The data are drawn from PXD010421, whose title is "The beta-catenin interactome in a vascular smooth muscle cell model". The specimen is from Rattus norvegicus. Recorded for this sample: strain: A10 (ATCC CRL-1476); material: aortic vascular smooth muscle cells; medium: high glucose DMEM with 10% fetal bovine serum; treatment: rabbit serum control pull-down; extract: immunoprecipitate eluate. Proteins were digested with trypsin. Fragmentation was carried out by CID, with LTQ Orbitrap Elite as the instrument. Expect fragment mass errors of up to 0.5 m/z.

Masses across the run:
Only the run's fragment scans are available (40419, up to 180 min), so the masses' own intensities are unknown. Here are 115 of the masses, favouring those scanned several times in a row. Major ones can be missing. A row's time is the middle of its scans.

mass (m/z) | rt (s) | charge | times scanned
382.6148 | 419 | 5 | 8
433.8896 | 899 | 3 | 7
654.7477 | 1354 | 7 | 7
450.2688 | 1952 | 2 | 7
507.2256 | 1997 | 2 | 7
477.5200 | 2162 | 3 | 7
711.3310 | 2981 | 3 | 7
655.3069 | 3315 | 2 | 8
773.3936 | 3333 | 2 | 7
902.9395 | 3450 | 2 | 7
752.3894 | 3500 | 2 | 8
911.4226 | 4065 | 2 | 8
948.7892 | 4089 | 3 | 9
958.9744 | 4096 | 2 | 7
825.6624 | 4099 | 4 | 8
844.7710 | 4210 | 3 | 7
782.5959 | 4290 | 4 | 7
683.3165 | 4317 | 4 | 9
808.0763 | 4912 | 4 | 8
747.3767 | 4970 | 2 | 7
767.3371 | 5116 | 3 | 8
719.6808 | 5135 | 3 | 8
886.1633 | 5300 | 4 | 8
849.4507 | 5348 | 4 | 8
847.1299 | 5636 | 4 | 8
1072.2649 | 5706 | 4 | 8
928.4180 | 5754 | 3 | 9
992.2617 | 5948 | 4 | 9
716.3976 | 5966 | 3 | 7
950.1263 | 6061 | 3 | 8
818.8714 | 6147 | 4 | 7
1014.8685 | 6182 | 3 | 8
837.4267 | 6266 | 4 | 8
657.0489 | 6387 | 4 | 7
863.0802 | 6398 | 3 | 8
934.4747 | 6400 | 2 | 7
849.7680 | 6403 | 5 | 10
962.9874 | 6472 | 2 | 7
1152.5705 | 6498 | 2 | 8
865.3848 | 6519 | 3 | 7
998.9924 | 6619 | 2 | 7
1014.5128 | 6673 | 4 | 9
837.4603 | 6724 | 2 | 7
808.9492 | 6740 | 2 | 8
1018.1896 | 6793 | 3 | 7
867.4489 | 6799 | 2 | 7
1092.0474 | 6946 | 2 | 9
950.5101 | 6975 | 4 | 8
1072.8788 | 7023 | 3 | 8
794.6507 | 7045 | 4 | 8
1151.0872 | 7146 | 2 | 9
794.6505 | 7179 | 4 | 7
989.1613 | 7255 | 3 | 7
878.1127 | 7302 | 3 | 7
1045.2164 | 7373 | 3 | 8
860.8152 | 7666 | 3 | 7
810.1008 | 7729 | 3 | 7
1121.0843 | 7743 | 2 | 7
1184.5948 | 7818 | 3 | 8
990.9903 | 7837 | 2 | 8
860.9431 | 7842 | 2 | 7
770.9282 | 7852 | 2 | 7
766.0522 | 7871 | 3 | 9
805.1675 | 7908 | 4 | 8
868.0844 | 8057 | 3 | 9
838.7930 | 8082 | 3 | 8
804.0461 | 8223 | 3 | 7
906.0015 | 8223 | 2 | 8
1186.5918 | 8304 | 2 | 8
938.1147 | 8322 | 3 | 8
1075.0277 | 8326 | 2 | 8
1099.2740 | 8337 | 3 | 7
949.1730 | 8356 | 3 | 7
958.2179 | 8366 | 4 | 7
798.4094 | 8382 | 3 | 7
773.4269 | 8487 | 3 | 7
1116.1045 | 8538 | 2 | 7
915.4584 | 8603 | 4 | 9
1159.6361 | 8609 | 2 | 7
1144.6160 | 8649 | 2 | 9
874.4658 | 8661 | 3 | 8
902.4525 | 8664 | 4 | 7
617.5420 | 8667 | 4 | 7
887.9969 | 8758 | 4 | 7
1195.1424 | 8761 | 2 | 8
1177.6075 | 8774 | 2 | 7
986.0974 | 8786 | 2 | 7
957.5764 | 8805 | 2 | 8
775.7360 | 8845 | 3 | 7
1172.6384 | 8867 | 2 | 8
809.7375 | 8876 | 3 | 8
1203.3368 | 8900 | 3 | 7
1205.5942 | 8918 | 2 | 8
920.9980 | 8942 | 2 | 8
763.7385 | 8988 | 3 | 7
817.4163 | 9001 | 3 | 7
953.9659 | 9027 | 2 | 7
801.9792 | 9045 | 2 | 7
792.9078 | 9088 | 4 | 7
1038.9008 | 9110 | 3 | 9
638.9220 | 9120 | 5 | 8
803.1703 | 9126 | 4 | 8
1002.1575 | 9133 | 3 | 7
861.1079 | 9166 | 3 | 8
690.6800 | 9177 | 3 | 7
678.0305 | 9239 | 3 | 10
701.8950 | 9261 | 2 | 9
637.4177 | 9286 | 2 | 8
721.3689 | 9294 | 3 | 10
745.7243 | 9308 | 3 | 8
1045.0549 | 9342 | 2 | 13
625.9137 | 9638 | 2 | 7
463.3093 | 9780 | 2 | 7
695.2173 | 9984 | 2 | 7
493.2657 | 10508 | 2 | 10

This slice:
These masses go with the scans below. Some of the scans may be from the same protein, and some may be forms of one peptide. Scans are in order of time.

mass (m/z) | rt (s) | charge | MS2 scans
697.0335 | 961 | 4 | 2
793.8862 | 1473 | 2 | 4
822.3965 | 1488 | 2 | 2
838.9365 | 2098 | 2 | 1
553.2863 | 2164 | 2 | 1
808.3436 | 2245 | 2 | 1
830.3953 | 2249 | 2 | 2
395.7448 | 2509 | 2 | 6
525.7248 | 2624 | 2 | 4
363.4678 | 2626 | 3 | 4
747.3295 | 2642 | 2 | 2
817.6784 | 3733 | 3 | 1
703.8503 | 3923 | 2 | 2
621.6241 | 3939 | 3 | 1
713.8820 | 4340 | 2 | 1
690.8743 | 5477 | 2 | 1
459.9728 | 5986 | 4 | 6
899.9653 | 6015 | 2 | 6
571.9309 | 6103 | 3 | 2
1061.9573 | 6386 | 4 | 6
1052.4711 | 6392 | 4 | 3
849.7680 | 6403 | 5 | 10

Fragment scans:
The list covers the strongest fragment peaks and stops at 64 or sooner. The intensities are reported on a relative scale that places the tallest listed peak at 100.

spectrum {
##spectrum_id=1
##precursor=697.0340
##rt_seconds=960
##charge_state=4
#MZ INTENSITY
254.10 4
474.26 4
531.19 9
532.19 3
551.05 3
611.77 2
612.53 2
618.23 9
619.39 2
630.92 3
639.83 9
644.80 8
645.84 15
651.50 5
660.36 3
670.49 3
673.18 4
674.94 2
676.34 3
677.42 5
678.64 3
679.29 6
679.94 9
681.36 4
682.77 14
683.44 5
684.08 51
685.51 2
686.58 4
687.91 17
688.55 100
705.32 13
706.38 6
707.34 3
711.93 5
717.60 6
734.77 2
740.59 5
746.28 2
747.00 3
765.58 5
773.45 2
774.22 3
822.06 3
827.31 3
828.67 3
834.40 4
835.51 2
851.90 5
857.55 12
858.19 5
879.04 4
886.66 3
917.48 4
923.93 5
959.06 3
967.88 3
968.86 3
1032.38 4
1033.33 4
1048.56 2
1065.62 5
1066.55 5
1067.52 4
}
Peptide: no confident match

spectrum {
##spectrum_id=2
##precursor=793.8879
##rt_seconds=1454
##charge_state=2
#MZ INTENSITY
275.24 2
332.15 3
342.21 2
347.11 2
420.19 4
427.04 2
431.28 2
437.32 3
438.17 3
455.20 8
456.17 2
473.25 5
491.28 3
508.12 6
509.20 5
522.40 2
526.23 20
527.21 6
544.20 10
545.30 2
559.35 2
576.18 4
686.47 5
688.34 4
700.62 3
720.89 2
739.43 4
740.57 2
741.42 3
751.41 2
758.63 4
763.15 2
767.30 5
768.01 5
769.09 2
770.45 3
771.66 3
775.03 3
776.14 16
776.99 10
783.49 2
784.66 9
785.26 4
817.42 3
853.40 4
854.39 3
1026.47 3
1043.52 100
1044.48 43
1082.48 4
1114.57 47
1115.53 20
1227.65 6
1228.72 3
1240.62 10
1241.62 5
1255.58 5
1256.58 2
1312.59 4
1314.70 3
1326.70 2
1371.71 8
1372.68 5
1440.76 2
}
Peptide: SQGSIAPEEEQVANK (confidence 0.99)
Protein: SWI/SNF-related matrix-associated actin-dependent regulator of chromatin subfamily E member 1 (Smarce1, Q56A18)
Peak assignments: 342.21 b4-H2O; 431.28 y4; 455.20 b5-H2O; 473.25 b5; 522.40 y9++; 526.23 b6-H2O; 544.20 b6; 545.30 b6 isotope; 559.35 y5; 686.47 y13++; 688.34 y6; 770.45 b8; 784.66 precursor-H2O++; 817.42 y7; 1026.47 y9-NH3; 1043.52 y9; 1044.48 y9 isotope; 1114.57 y10; 1115.53 y10 isotope; 1227.65 y11; 1228.72 y11 isotope; 1255.58 b12; 1256.58 b12 isotope; 1314.70 y12; 1326.70 b13; 1371.71 y13; 1372.68 y13 isotope; 1440.76 b14

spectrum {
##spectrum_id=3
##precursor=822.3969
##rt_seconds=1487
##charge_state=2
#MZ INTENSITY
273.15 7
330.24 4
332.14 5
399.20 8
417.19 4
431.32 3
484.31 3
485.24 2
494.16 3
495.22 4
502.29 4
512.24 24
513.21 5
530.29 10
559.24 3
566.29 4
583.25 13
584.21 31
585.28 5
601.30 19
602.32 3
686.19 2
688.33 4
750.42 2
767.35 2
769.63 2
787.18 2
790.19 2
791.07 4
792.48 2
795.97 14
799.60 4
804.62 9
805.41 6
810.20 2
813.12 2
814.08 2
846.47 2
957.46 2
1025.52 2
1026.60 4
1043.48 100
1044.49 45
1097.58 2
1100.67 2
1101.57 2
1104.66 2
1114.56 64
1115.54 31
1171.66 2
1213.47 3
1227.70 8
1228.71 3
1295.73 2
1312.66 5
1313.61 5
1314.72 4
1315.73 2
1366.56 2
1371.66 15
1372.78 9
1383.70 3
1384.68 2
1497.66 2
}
Compared with scan 2, the neutral mass is about 57.02 Da heavier. The peaks in common include that scan's y4, y5, y6, y9, y10, y11 and y13. Shifted by that mass: scan 2's b5 to 530.29, b6 to 601.30, b12 to 1312.66, b13 to 1383.70, b14 to 1497.66.
Peptide: [+57.0215]-SQGSIAPEEEQVANK (confidence 0.70) or another sequence or form (confidence 0.30)
Protein: SWI/SNF-related matrix-associated actin-dependent regulator of chromatin subfamily E member 1 (Smarce1, Q56A18), if the peptide is right
Peak assignments: 273.15 b2; 330.24 b3; 332.14 y3; 399.20 b4-H2O; 417.19 b4; 431.32 y4; 502.29 a5; 512.24 b5-H2O; 530.29 b5; 559.24 y5; 583.25 b6-H2O; 584.21 b6-NH3; 585.28 b6-NH3 isotope; 601.30 b6; 602.32 b6 isotope; 688.33 y6; 1025.52 y9-H2O; 1026.60 y9-NH3; 1043.48 y9; 1044.49 y9 isotope; 1114.56 y10; 1115.54 y10 isotope; 1213.47 b11; 1227.70 y11; 1228.71 y11 isotope; 1312.66 b12; 1313.61 b12 isotope; 1371.66 y13; 1372.78 y13 isotope; 1383.70 b13; 1384.68 b13 isotope; 1497.66 b14

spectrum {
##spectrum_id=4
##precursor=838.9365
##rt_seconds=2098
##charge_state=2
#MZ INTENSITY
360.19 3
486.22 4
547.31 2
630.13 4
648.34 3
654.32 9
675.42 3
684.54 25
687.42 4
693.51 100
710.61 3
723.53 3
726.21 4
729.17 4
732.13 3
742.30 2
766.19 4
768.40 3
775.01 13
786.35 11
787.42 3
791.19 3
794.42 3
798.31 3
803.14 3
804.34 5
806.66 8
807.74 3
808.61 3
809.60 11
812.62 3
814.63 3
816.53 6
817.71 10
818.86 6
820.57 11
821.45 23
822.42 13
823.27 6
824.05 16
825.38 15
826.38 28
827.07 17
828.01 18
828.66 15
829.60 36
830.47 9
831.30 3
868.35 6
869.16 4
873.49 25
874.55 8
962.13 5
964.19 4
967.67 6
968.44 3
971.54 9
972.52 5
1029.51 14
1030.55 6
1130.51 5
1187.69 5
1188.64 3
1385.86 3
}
Peptide: AGYPTGTGVGSQAAVAAAK (confidence 0.99)
Protein: Elastin (Eln, Q99372)
Peak assignments: 360.19 y4; 547.31 b6; 648.34 b7; 684.54 y16-H2O++; 687.42 b8-H2O; 693.51 y16++; 775.01 y17++; 786.35 b9-H2O; 787.42 b9-H2O isotope; 798.31 y9-H2O; 804.34 b9; 816.53 y9; 829.60 precursor-H2O++; 873.49 y10; 874.55 y10 isotope; 1029.51 y12; 1030.55 y12 isotope; 1187.69 y14; 1188.64 y14 isotope; 1385.86 y16

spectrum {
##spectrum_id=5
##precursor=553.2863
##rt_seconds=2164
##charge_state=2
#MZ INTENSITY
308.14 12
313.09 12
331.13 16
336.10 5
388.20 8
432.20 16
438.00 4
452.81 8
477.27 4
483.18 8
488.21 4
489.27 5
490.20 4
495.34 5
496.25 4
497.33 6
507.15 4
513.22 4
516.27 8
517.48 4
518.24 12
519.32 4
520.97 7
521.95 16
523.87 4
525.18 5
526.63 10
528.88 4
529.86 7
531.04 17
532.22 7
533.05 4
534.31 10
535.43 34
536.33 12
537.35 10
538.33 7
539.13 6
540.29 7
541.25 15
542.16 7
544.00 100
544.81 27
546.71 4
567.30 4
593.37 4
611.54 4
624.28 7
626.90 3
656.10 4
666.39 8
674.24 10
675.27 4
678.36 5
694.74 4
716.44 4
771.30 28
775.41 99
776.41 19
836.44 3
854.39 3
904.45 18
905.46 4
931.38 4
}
Peptide: [+57.0215]-GSEPFVTGVR (confidence 0.70) or another sequence or form (confidence 0.30)
Protein: SEC24 homolog C, COPII coat complex component (Sec24c, A0A0G2K626), if the peptide is right
Peak assignments: 313.09 b3-H2O; 331.13 b3 or y3; 432.20 y4; 452.81 y8++; 513.22 y5-H2O; 544.00 precursor-H2O++; 674.24 b6; 675.27 b6 isotope; 678.36 y6; 775.41 y7; 776.41 y7 isotope; 904.45 y8; 905.46 y8 isotope; 931.38 b9

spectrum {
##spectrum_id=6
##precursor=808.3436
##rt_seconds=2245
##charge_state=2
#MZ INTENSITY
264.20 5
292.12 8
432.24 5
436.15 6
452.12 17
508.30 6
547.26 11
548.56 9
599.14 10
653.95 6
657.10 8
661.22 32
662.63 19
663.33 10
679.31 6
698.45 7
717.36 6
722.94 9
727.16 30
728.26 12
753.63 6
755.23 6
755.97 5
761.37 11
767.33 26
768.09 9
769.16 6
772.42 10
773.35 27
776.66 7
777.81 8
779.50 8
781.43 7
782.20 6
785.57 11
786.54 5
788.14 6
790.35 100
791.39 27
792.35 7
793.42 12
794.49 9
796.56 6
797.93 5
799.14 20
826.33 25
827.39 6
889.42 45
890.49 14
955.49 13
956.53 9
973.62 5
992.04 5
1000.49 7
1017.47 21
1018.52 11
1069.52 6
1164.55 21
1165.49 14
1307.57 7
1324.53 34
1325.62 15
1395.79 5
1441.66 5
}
Peptide: [+57.0215]-YAC[+57.0215]FQVENDQER (confidence 0.90)
Protein: SEC24 homolog C, COPII coat complex component (Sec24c, A0A0G2K626)
Peak assignments: 264.20 a2; 292.12 b2; 432.24 y3; 452.12 b3; 547.26 y4; 599.14 b4; 661.22 y5; 698.45 y11++; 727.16 b5; 728.26 b5 isotope; 772.42 y6-H2O; 773.35 y6-NH3; 790.35 y6; 791.39 y6 isotope; 826.33 b6; 827.39 b6 isotope; 889.42 y7; 890.49 y7 isotope; 955.49 b7; 956.53 b7 isotope; 1000.49 y8-NH3; 1017.47 y8; 1018.52 y8 isotope; 1069.52 b8; 1164.55 y9; 1165.49 y9 isotope; 1307.57 y10-NH3; 1324.53 y10; 1325.62 y10 isotope; 1441.66 b11

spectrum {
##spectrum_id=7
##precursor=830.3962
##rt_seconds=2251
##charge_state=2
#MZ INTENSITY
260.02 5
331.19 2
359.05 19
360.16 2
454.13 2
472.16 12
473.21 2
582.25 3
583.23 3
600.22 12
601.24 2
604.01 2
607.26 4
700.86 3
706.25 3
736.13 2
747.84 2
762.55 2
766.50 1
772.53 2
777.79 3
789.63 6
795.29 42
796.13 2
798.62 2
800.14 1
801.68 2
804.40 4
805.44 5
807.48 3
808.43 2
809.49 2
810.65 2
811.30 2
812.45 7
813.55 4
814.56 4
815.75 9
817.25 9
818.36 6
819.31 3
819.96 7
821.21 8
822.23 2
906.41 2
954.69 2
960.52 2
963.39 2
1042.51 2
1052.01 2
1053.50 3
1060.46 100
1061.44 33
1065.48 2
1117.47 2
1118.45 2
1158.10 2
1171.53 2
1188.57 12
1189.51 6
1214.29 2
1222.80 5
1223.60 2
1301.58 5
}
Peptide: [+57.0215]-SDVLQPGAEVTTDDR (confidence 0.70) or another sequence or form (confidence 0.30)
Protein: SEC24 homolog C, COPII coat complex component (Sec24c, A0A0G2K626), if the peptide is right
Peak assignments: 260.02 b2; 359.05 b3; 360.16 b3 isotope; 454.13 b4-H2O; 472.16 b4; 473.21 b4 isotope; 582.25 b5-H2O; 583.23 b5-NH3; 600.22 b5; 601.24 b5 isotope; 607.26 y5; 700.86 y13++; 706.25 y6; 807.48 b8-H2O; 817.25 y7-H2O; 821.21 precursor-H2O++; 1053.50 b10; 1060.46 y10; 1061.44 y10 isotope; 1188.57 y11; 1189.51 y11 isotope; 1301.58 y12

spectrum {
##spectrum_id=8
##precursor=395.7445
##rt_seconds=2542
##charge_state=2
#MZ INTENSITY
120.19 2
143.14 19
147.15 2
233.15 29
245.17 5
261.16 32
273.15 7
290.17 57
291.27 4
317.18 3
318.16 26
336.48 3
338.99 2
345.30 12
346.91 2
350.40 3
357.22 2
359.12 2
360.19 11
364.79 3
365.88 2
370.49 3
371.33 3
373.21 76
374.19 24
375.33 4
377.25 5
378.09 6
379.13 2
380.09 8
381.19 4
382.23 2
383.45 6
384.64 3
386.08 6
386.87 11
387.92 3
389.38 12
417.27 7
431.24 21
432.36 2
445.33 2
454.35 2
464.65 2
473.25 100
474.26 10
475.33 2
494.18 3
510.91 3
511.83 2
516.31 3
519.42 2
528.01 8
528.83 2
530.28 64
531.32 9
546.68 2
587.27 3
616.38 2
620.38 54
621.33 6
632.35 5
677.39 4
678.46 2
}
Peptide: [+57.0215]-LFVIGGK (confidence 0.70) or another sequence or form (confidence 0.30)
Protein: Kelch repeat and BTB (POZ) domain containing 3 (Predicted), isoform CRA_a (Kbtbd3, A6KQJ4), if the peptide is right
Peak assignments: 143.14 a1; 261.16 y3; 290.17 a2; 318.16 b2; 374.19 y4; 375.33 y4 isotope; 386.87 precursor-H2O++; 389.38 a3; 417.27 b3; 473.25 y5; 474.26 y5 isotope; 530.28 b4; 531.32 b4 isotope; 587.27 b5; 620.38 y6; 621.33 y6 isotope

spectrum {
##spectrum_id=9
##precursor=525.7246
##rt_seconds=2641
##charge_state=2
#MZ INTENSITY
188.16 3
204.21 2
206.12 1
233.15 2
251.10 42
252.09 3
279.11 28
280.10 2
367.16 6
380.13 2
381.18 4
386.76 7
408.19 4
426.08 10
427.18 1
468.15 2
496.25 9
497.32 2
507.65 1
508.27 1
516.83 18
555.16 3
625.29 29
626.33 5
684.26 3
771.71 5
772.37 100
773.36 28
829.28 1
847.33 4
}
Peptide: DYFEEYGK (confidence 0.99)
Protein: Heterogeneous nuclear ribonucleoproteins A2/B1 (Hnrnpa2b1, A7VJC2)
Peak assignments: 204.21 y2; 251.10 a2; 279.11 b2; 367.16 y3; 386.76 y6++; 408.19 b3-H2O; 426.08 b3; 427.18 b3 isotope; 468.15 y7++; 496.25 y4; 497.32 y4 isotope; 516.83 precursor-H2O++; 555.16 b4; 625.29 y5; 626.33 y5 isotope; 684.26 b5; 772.37 y6; 773.36 y6 isotope; 829.28 b6-H2O; 847.33 b6

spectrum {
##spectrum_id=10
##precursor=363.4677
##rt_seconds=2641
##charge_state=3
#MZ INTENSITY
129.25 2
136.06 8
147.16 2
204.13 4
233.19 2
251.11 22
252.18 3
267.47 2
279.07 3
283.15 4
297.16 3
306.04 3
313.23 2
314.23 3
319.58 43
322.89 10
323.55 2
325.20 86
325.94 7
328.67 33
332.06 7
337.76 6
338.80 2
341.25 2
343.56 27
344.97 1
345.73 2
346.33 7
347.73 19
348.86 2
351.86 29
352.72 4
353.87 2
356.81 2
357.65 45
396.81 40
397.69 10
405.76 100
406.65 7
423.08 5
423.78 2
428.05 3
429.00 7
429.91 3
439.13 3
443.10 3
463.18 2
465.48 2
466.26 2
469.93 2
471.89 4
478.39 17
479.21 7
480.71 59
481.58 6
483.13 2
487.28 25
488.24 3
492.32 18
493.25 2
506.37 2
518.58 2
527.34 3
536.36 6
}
Compared with scan 9, this peptide measures about 37.95 Da heavier. Shared peaks include that scan's b2 and y2. Shifted by that mass, divided by the ion's charge: that scan's y6++ to 405.76, y7++ to 487.28.
Peptide: DYFEEYGK plus a calcium ion in place of two protons (+37.947 Da), site not determined (confidence 0.85) or another sequence or form (confidence 0.15)
Protein: Heterogeneous nuclear ribonucleoproteins A2/B1 (Hnrnpa2b1, A7VJC2)
Peak assignments: 136.06 imm(Y); 204.13 y2; 251.11 a2; 279.07 b2; 357.65 precursor-H2O+++; 405.76 y6++; 487.28 y7++

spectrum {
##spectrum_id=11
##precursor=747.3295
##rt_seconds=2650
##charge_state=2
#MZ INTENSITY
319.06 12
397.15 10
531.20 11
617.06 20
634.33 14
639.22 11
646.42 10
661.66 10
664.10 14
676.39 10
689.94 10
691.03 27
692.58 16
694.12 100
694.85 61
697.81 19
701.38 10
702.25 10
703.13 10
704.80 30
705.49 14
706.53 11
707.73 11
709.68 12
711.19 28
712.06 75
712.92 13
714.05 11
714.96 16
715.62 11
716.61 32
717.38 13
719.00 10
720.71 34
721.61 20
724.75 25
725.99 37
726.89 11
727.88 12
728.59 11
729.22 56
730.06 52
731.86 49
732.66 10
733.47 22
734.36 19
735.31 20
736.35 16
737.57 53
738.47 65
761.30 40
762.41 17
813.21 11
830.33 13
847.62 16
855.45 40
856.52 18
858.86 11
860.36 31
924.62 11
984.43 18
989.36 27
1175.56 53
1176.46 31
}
Peptide: [+57.0215]-NFGEEVDDENLR (confidence 0.65) or another sequence or form (confidence 0.35)
Protein: a variant or close relative of Polyadenylate-binding protein 1 (Pabpc1, Q9EPH8), if the peptide is right
Peak assignments: 319.06 b2; 531.20 y4; 617.06 b5-NH3; 634.33 b5; 646.42 y5; 733.47 b6; 738.47 precursor-H2O++; 761.30 y6; 762.41 y6 isotope; 830.33 b7-H2O; 860.36 y7; 989.36 y8; 1175.56 y10; 1176.46 y10 isotope

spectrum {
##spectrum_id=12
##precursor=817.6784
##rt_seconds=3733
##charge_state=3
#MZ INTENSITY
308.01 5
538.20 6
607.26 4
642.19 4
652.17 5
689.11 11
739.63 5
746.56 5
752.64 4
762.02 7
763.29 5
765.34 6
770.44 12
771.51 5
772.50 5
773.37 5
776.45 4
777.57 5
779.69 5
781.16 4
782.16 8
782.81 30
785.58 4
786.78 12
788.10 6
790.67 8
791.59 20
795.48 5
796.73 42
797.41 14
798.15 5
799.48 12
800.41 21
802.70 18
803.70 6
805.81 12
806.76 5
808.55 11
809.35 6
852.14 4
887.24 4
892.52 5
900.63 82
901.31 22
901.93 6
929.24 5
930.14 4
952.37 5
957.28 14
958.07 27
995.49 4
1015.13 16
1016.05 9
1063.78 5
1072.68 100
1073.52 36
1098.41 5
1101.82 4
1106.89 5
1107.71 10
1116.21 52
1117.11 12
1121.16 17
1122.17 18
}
Peptide: [+57.0215]-YSDDNPYYNYYDTYERPR (confidence 0.35) or another sequence or form (confidence 0.65)
Protein: Protein-lysine 6-oxidase (Lox, P16636), if the peptide is right
Peak assignments: 308.01 b2; 538.20 b4; 652.17 b5; 689.11 y10++; 770.44 y11++; 852.14 y12++; 900.63 y13++; 957.28 y14++; 1015.13 y15++; 1072.68 y16++; 1116.21 y17++

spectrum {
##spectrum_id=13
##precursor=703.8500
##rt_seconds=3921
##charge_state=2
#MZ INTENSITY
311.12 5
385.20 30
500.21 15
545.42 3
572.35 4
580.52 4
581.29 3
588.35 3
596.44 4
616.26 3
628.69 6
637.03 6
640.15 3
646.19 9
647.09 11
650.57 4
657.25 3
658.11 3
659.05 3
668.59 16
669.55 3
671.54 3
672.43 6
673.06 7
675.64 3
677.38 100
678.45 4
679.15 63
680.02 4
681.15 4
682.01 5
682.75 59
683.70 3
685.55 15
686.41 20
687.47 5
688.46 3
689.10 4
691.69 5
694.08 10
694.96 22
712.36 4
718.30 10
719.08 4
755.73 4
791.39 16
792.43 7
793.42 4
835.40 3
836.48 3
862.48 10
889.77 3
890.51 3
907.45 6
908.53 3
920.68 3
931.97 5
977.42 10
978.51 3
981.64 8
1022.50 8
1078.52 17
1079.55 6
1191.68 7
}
Peptide: [+57.0215]-GTITDASGFDPLR (confidence 0.60) or another sequence or form (confidence 0.40)
Protein: Annexin (Anxa11, F7FLB7), if the peptide is right
Peak assignments: 311.12 b3-H2O; 385.20 y3; 500.21 y4; 616.26 b6; 647.09 y12++; 686.41 y6-H2O; 687.47 y6-H2O isotope; 694.96 precursor-H2O++; 791.39 y7; 792.43 y7 isotope; 862.48 y8; 907.45 b9; 908.53 b9 isotope; 977.42 y9; 978.51 y9 isotope; 1022.50 b10; 1078.52 y10; 1079.55 y10 isotope; 1191.68 y11

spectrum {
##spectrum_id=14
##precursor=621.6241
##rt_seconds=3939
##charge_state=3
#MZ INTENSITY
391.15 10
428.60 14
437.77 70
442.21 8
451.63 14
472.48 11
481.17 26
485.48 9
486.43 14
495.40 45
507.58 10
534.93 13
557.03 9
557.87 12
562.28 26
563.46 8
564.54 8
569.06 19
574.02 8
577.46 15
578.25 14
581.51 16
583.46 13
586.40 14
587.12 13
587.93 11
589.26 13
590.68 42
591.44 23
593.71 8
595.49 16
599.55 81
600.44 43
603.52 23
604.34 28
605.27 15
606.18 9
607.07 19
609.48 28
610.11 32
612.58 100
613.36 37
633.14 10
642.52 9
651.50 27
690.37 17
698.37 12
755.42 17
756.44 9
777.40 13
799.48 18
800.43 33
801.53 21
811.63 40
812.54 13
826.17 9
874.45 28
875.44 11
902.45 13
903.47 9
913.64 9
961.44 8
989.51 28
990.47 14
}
Peptide: HWFQVGFSPSGAGDGASR (confidence 0.99)
Protein: Protein-lysine 6-oxidase (Lox, P16636)
Peak assignments: 437.77 y10++; 481.17 y11++; 495.40 b8++; 562.28 y6; 563.46 y6 isotope; 583.46 y13++; 633.14 y14++; 651.50 b12++; 690.37 y8; 698.37 b5; 755.42 b6; 756.44 b6 isotope; 777.40 y9; 874.45 y10; 875.44 y10 isotope; 902.45 b7; 903.47 b7 isotope; 961.44 y11; 989.51 b8; 990.47 b8 isotope

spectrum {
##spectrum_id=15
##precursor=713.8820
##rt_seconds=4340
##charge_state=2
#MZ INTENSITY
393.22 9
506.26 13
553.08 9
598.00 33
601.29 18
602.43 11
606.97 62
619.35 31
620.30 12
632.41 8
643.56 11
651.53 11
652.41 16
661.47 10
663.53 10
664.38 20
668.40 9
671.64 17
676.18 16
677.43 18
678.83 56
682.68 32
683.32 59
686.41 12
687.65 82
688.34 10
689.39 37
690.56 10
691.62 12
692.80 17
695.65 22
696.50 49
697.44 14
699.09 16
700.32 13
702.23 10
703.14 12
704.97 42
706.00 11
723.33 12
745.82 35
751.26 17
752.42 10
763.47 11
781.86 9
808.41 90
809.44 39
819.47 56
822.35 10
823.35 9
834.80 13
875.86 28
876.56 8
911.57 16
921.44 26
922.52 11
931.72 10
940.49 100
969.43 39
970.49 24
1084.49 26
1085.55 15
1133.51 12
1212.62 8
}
Peptide: TLQYLGSGDVVFK (confidence 0.99)
Protein: Small ribosomal subunit protein mS25 (Mrps25, Q4QR80)
Peak assignments: 393.22 y3; 506.26 b4; 601.29 b5-H2O; 606.97 y11++; 619.35 b5; 620.30 b5 isotope; 663.53 y12++; 664.38 y6; 676.18 b6; 704.97 precursor-H2O++; 751.26 y7; 752.42 y7 isotope; 763.47 b7; 808.41 y8; 809.44 y8 isotope; 921.44 y9; 922.52 y9 isotope; 1084.49 y10; 1085.55 y10 isotope; 1133.51 b11; 1212.62 y11

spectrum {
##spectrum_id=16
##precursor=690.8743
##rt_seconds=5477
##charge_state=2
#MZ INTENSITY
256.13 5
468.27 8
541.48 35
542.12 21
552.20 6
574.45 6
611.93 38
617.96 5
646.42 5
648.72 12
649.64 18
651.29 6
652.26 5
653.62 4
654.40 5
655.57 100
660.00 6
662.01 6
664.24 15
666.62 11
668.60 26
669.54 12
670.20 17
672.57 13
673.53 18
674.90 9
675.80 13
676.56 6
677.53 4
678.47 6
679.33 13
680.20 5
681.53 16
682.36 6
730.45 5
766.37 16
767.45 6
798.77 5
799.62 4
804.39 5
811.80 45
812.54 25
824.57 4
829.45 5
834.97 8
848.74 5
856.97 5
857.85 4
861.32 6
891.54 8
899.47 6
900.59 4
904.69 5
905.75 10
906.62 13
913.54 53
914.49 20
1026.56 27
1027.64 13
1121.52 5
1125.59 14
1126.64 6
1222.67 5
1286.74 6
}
Peptide: [+57.0215]-TPVLFDVYEIK (confidence 0.75) or another sequence or form (confidence 0.25)
Protein: Annexin (Anxa11, F7FLB7), if the peptide is right
Peak assignments: 256.13 b2; 468.27 b4; 552.20 y4; 611.93 y10++; 651.29 y5; 730.45 b6; 766.37 y6; 767.45 y6 isotope; 829.45 b7; 913.54 y7; 914.49 y7 isotope; 1026.56 y8; 1027.64 y8 isotope; 1121.52 b9; 1125.59 y9; 1126.64 y9 isotope; 1222.67 y10

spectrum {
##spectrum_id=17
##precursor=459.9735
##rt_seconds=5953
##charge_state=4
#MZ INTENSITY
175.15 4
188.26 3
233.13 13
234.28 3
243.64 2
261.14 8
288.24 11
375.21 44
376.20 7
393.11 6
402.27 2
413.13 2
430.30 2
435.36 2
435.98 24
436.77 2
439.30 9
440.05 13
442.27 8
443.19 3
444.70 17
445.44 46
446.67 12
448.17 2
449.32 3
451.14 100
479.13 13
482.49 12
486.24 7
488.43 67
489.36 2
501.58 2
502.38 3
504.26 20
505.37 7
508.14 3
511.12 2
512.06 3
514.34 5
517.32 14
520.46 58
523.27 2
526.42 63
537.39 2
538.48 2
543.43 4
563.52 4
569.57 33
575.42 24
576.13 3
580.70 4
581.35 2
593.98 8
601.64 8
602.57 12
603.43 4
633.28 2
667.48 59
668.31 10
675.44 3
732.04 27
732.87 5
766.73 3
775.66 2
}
Peptide: LFIGGLSFETTEESLR + a calcium ion in place of two protons (+37.947 Da) (site open) (confidence 0.90)
Protein: Heterogeneous nuclear ribonucleoproteins A2/B1 (Hnrnpa2b1, A7VJC2)
Peak assignments: 175.15 y1; 233.13 a2; 261.14 b2; 288.24 y2; 375.21 y3; 376.20 y3 isotope; 486.24 y4-H2O; 504.26 y4; 505.37 y4 isotope; 575.42 y9++; 667.48 b12++; 675.44 y11++; 732.04 b13++

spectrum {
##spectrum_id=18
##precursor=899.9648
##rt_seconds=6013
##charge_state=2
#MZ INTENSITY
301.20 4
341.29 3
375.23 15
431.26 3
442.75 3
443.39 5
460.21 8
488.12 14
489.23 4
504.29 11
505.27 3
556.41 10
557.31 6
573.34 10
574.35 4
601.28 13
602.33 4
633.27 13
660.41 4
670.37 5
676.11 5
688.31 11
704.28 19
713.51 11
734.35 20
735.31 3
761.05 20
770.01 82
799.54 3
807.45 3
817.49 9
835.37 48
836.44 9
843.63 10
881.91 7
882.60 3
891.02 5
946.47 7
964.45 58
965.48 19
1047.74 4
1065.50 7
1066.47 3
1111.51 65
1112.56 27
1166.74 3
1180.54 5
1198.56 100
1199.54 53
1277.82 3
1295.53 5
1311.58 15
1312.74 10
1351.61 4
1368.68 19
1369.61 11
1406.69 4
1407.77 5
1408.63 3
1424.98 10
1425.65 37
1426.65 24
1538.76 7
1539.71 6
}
Against scan 17, this peptide measures about 37.95 Da lighter. Shared peaks include that scan's y3 and y4. Shifted by that mass, divided by the ion's charge: scan 17's y9++ to 556.41.
Peptide: LFIGGLSFETTEESLR (confidence 0.99)
Protein: Heterogeneous nuclear ribonucleoproteins A2/B1 (Hnrnpa2b1, A7VJC2)
Peak assignments: 375.23 y3; 431.26 b4; 460.21 a5; 488.12 b5; 489.23 b5 isotope; 504.29 y4; 505.27 y4 isotope; 556.41 y9++; 573.34 a6; 601.28 b6; 602.33 b6 isotope; 633.27 y5; 660.41 a7; 670.37 b7-H2O; 688.31 b7; 704.28 y13-H2O++; 713.51 y13++; 734.35 y6; 735.31 y6 isotope; 761.05 y14-H2O++; 770.01 y14++; 807.45 a8; 817.49 b8-H2O; 835.37 y7; 836.44 y7 isotope; 843.63 y15++; 891.02 precursor-H2O++; 964.45 y8; 965.48 y8 isotope; 1065.50 b10; 1066.47 b10 isotope; 1111.51 y9; 1112.56 y9 isotope; 1180.54 y10-H2O; 1198.56 y10; 1199.54 y10 isotope; 1295.53 b12; 1311.58 y11; 1312.74 y11 isotope; 1351.61 y12-NH3; 1368.68 y12; 1369.61 y12 isotope; 1406.69 b13-H2O; 1425.65 y13; 1426.65 y13 isotope; 1538.76 y14; 1539.71 y14 isotope

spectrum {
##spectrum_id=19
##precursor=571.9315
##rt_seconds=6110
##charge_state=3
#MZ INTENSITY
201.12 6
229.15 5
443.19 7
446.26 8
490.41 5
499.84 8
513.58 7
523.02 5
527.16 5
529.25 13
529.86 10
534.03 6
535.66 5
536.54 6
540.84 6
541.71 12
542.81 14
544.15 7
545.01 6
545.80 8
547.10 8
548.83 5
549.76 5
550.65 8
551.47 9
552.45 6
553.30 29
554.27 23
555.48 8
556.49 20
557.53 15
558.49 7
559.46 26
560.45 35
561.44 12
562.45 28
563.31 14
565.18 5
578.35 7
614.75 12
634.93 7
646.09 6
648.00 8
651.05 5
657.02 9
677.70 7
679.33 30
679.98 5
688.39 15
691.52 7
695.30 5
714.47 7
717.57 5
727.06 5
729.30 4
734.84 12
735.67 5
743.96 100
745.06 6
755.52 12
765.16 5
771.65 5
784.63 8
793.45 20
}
Peptide: GAGTDEAC[+57.0215]LIEILASR, carrying a calcium ion in place of two protons (+37.947 Da) at an undetermined site (confidence 0.40) or another sequence or form (confidence 0.60)
Protein: Annexin (Anxa11, F7FLB7), if the peptide is right
Peak assignments: 446.26 y4; 559.46 y5; 657.02 y11++; 688.39 y6; 714.47 y12++; 793.45 y14++

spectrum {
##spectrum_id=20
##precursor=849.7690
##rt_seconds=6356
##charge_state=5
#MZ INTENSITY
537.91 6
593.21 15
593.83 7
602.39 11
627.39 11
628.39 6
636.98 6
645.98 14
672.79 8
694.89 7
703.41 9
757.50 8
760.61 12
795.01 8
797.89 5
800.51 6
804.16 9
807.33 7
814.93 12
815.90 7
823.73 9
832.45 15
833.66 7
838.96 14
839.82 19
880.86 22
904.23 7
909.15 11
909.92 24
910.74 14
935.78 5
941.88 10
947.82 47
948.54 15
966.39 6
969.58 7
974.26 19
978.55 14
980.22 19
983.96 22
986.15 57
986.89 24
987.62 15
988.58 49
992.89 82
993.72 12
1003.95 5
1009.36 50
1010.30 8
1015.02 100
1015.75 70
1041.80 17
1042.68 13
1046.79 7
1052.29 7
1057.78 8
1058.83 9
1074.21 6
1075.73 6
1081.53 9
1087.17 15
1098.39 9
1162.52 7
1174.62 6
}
Peptide: none found

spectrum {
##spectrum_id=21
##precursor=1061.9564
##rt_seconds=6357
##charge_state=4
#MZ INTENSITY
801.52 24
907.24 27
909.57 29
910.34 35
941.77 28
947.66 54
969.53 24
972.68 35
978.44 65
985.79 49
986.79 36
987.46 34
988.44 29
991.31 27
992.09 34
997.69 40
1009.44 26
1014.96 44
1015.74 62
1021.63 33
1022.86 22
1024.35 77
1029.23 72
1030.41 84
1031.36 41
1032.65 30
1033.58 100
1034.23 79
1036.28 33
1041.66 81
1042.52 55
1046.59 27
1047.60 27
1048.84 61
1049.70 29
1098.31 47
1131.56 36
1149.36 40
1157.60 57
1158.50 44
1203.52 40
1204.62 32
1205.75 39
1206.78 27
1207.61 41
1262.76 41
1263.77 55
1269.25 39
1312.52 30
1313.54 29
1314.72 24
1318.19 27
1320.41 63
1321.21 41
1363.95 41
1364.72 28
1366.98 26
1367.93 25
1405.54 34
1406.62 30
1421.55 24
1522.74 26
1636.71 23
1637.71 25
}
Peptide: DYGPRPDADSESDNSDNNTIFVQGLGEGVSTDQVGEFFK with a calcium ion in place of two protons (+37.947 Da); the site is not settled (confidence 0.40) or another sequence or form (confidence 0.60)
Protein: TATA-box binding protein associated factor 15 (Taf15, B2RYG5), if the peptide is right
Peak assignments: 801.52 b7; 969.53 y8; 987.46 b9; 1041.66 y19++; 1098.31 y20++; 1157.60 y10; 1158.50 y10 isotope; 1203.52 b11; 1204.62 b11 isotope; 1205.75 y22++ or b22++; 1262.76 y23++; 1320.41 y24++; 1363.95 y25++; 1405.54 b13; 1406.62 b13 isotope

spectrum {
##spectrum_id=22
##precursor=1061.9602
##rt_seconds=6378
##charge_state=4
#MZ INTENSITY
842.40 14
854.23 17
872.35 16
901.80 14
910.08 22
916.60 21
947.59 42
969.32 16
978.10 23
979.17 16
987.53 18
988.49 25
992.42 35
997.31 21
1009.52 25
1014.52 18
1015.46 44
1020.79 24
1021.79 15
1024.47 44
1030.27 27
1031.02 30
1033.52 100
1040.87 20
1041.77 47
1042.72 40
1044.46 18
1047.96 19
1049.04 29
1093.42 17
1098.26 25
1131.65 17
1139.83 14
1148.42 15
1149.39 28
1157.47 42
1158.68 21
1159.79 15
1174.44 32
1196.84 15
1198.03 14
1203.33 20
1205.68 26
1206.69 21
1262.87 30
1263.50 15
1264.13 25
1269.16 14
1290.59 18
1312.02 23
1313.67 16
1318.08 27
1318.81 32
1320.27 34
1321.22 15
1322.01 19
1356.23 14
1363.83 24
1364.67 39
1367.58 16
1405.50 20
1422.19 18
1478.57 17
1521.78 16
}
Peptide: DYGPRPDADSESDNSDNNTIFVQGLGEGVSTDQVGEFFK with a potassium ion in place of a proton (+37.956 Da); the site is not settled (confidence 0.40) or another sequence or form (confidence 0.60)
Protein: TATA-box binding protein associated factor 15 (Taf15, B2RYG5), if the peptide is right
Peak assignments: 872.35 b8; 969.32 y8 or b9-H2O; 987.53 b9; 1041.77 y19++; 1098.26 y20++; 1157.47 y10; 1205.68 b22++ or y22++; 1262.87 y23++; 1290.59 b12; 1313.67 y12; 1320.27 y24++; 1363.83 y25++; 1405.50 b13; 1521.78 y28++

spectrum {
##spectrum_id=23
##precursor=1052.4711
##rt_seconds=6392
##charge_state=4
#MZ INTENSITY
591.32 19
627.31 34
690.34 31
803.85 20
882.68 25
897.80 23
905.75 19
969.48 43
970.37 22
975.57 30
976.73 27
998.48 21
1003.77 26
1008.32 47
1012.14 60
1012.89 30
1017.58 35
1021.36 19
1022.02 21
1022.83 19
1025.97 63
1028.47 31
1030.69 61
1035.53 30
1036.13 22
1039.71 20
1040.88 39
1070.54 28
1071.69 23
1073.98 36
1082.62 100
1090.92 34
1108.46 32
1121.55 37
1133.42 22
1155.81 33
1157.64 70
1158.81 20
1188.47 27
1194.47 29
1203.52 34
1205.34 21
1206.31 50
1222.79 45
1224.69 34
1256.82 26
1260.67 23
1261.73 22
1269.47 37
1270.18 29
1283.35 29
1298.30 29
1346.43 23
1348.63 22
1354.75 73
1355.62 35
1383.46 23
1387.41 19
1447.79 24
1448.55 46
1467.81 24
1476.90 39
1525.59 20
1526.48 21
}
Peptide: DYGPRPDADSESDNSDNNTIFVQGLGEGVSTDQVGEFFK (confidence 0.90)
Protein: TATA-box binding protein associated factor 15 (Taf15, B2RYG5)
Peak assignments: 627.31 y5; 803.85 b15++; 969.48 y8; 975.57 b18++; 1025.97 b19++; 1070.54 y9; 1071.69 y9 isotope; 1082.62 b20++; 1155.81 b21++; 1157.64 y10; 1158.81 y10 isotope; 1203.52 b11; 1260.67 b23-H2O++; 1269.47 b23++; 1298.30 b24++; 1354.75 b25++; 1383.46 b26++; 1447.79 b27++; 1525.59 b29++

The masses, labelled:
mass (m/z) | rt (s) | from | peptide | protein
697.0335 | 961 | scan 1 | unknown | -
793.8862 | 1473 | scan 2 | SQGSIAPEEEQVANK | Smarce1
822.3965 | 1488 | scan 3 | [+57.0215]-SQGSIAPEEEQVANK (uncertain) | Smarce1, if the peptide is right
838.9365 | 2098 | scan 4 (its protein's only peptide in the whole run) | AGYPTGTGVGSQAAVAAAK | Eln (rests on one peptide)
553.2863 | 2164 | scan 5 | [+57.0215]-GSEPFVTGVR (uncertain) | Sec24c, if the peptide is right
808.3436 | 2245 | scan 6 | [+57.0215]-YAC[+57.0215]FQVENDQER | Sec24c
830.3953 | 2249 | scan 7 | [+57.0215]-SDVLQPGAEVTTDDR (uncertain) | Sec24c, if the peptide is right
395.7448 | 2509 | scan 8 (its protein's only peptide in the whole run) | [+57.0215]-LFVIGGK (uncertain) | Kbtbd3, if the peptide is right (rests on one peptide)
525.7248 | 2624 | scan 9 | DYFEEYGK | Hnrnpa2b1
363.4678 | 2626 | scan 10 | DYFEEYGK with a calcium ion in place of two protons (+37.947 Da) (unlocalised) | Hnrnpa2b1
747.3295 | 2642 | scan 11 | [+57.0215]-NFGEEVDDENLR (uncertain) | a variant or close relative of Pabpc1, if the peptide is right
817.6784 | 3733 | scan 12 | [+57.0215]-YSDDNPYYNYYDTYERPR (only a guess) | Lox, if the peptide is right
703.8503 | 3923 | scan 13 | [+57.0215]-GTITDASGFDPLR (uncertain) | Anxa11, if the peptide is right
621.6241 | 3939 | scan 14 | HWFQVGFSPSGAGDGASR | Lox
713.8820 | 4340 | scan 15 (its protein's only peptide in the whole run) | TLQYLGSGDVVFK | Mrps25 (rests on one peptide)
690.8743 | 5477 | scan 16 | [+57.0215]-TPVLFDVYEIK (uncertain) | Anxa11, if the peptide is right
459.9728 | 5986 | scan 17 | LFIGGLSFETTEESLR and a calcium ion in place of two protons (+37.947 Da), position not fixed by the fragments | Hnrnpa2b1
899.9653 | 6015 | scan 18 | LFIGGLSFETTEESLR | Hnrnpa2b1
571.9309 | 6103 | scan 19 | GAGTDEAC[+57.0215]LIEILASR, carrying a calcium ion in place of two protons (+37.947 Da) at an undetermined site (only a guess) | Anxa11, if the peptide is right
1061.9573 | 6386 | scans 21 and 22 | DYGPRPDADSESDNSDNNTIFVQGLGEGVSTDQVGEFFK, carrying a potassium ion in place of a proton (+37.956 Da) at an undetermined site (only a guess) | Taf15, if the peptide is right
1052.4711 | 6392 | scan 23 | DYGPRPDADSESDNSDNNTIFVQGLGEGVSTDQVGEFFK | Taf15
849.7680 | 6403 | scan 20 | unknown | -

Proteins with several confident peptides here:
- Scans 9, 10, 17 and 18: 2 peptides of Heterogeneous nuclear ribonucleoproteins A2/B1 (Hnrnpa2b1, A7VJC2). These scans cover residues 23-38 and 130-137 of its 353 residues.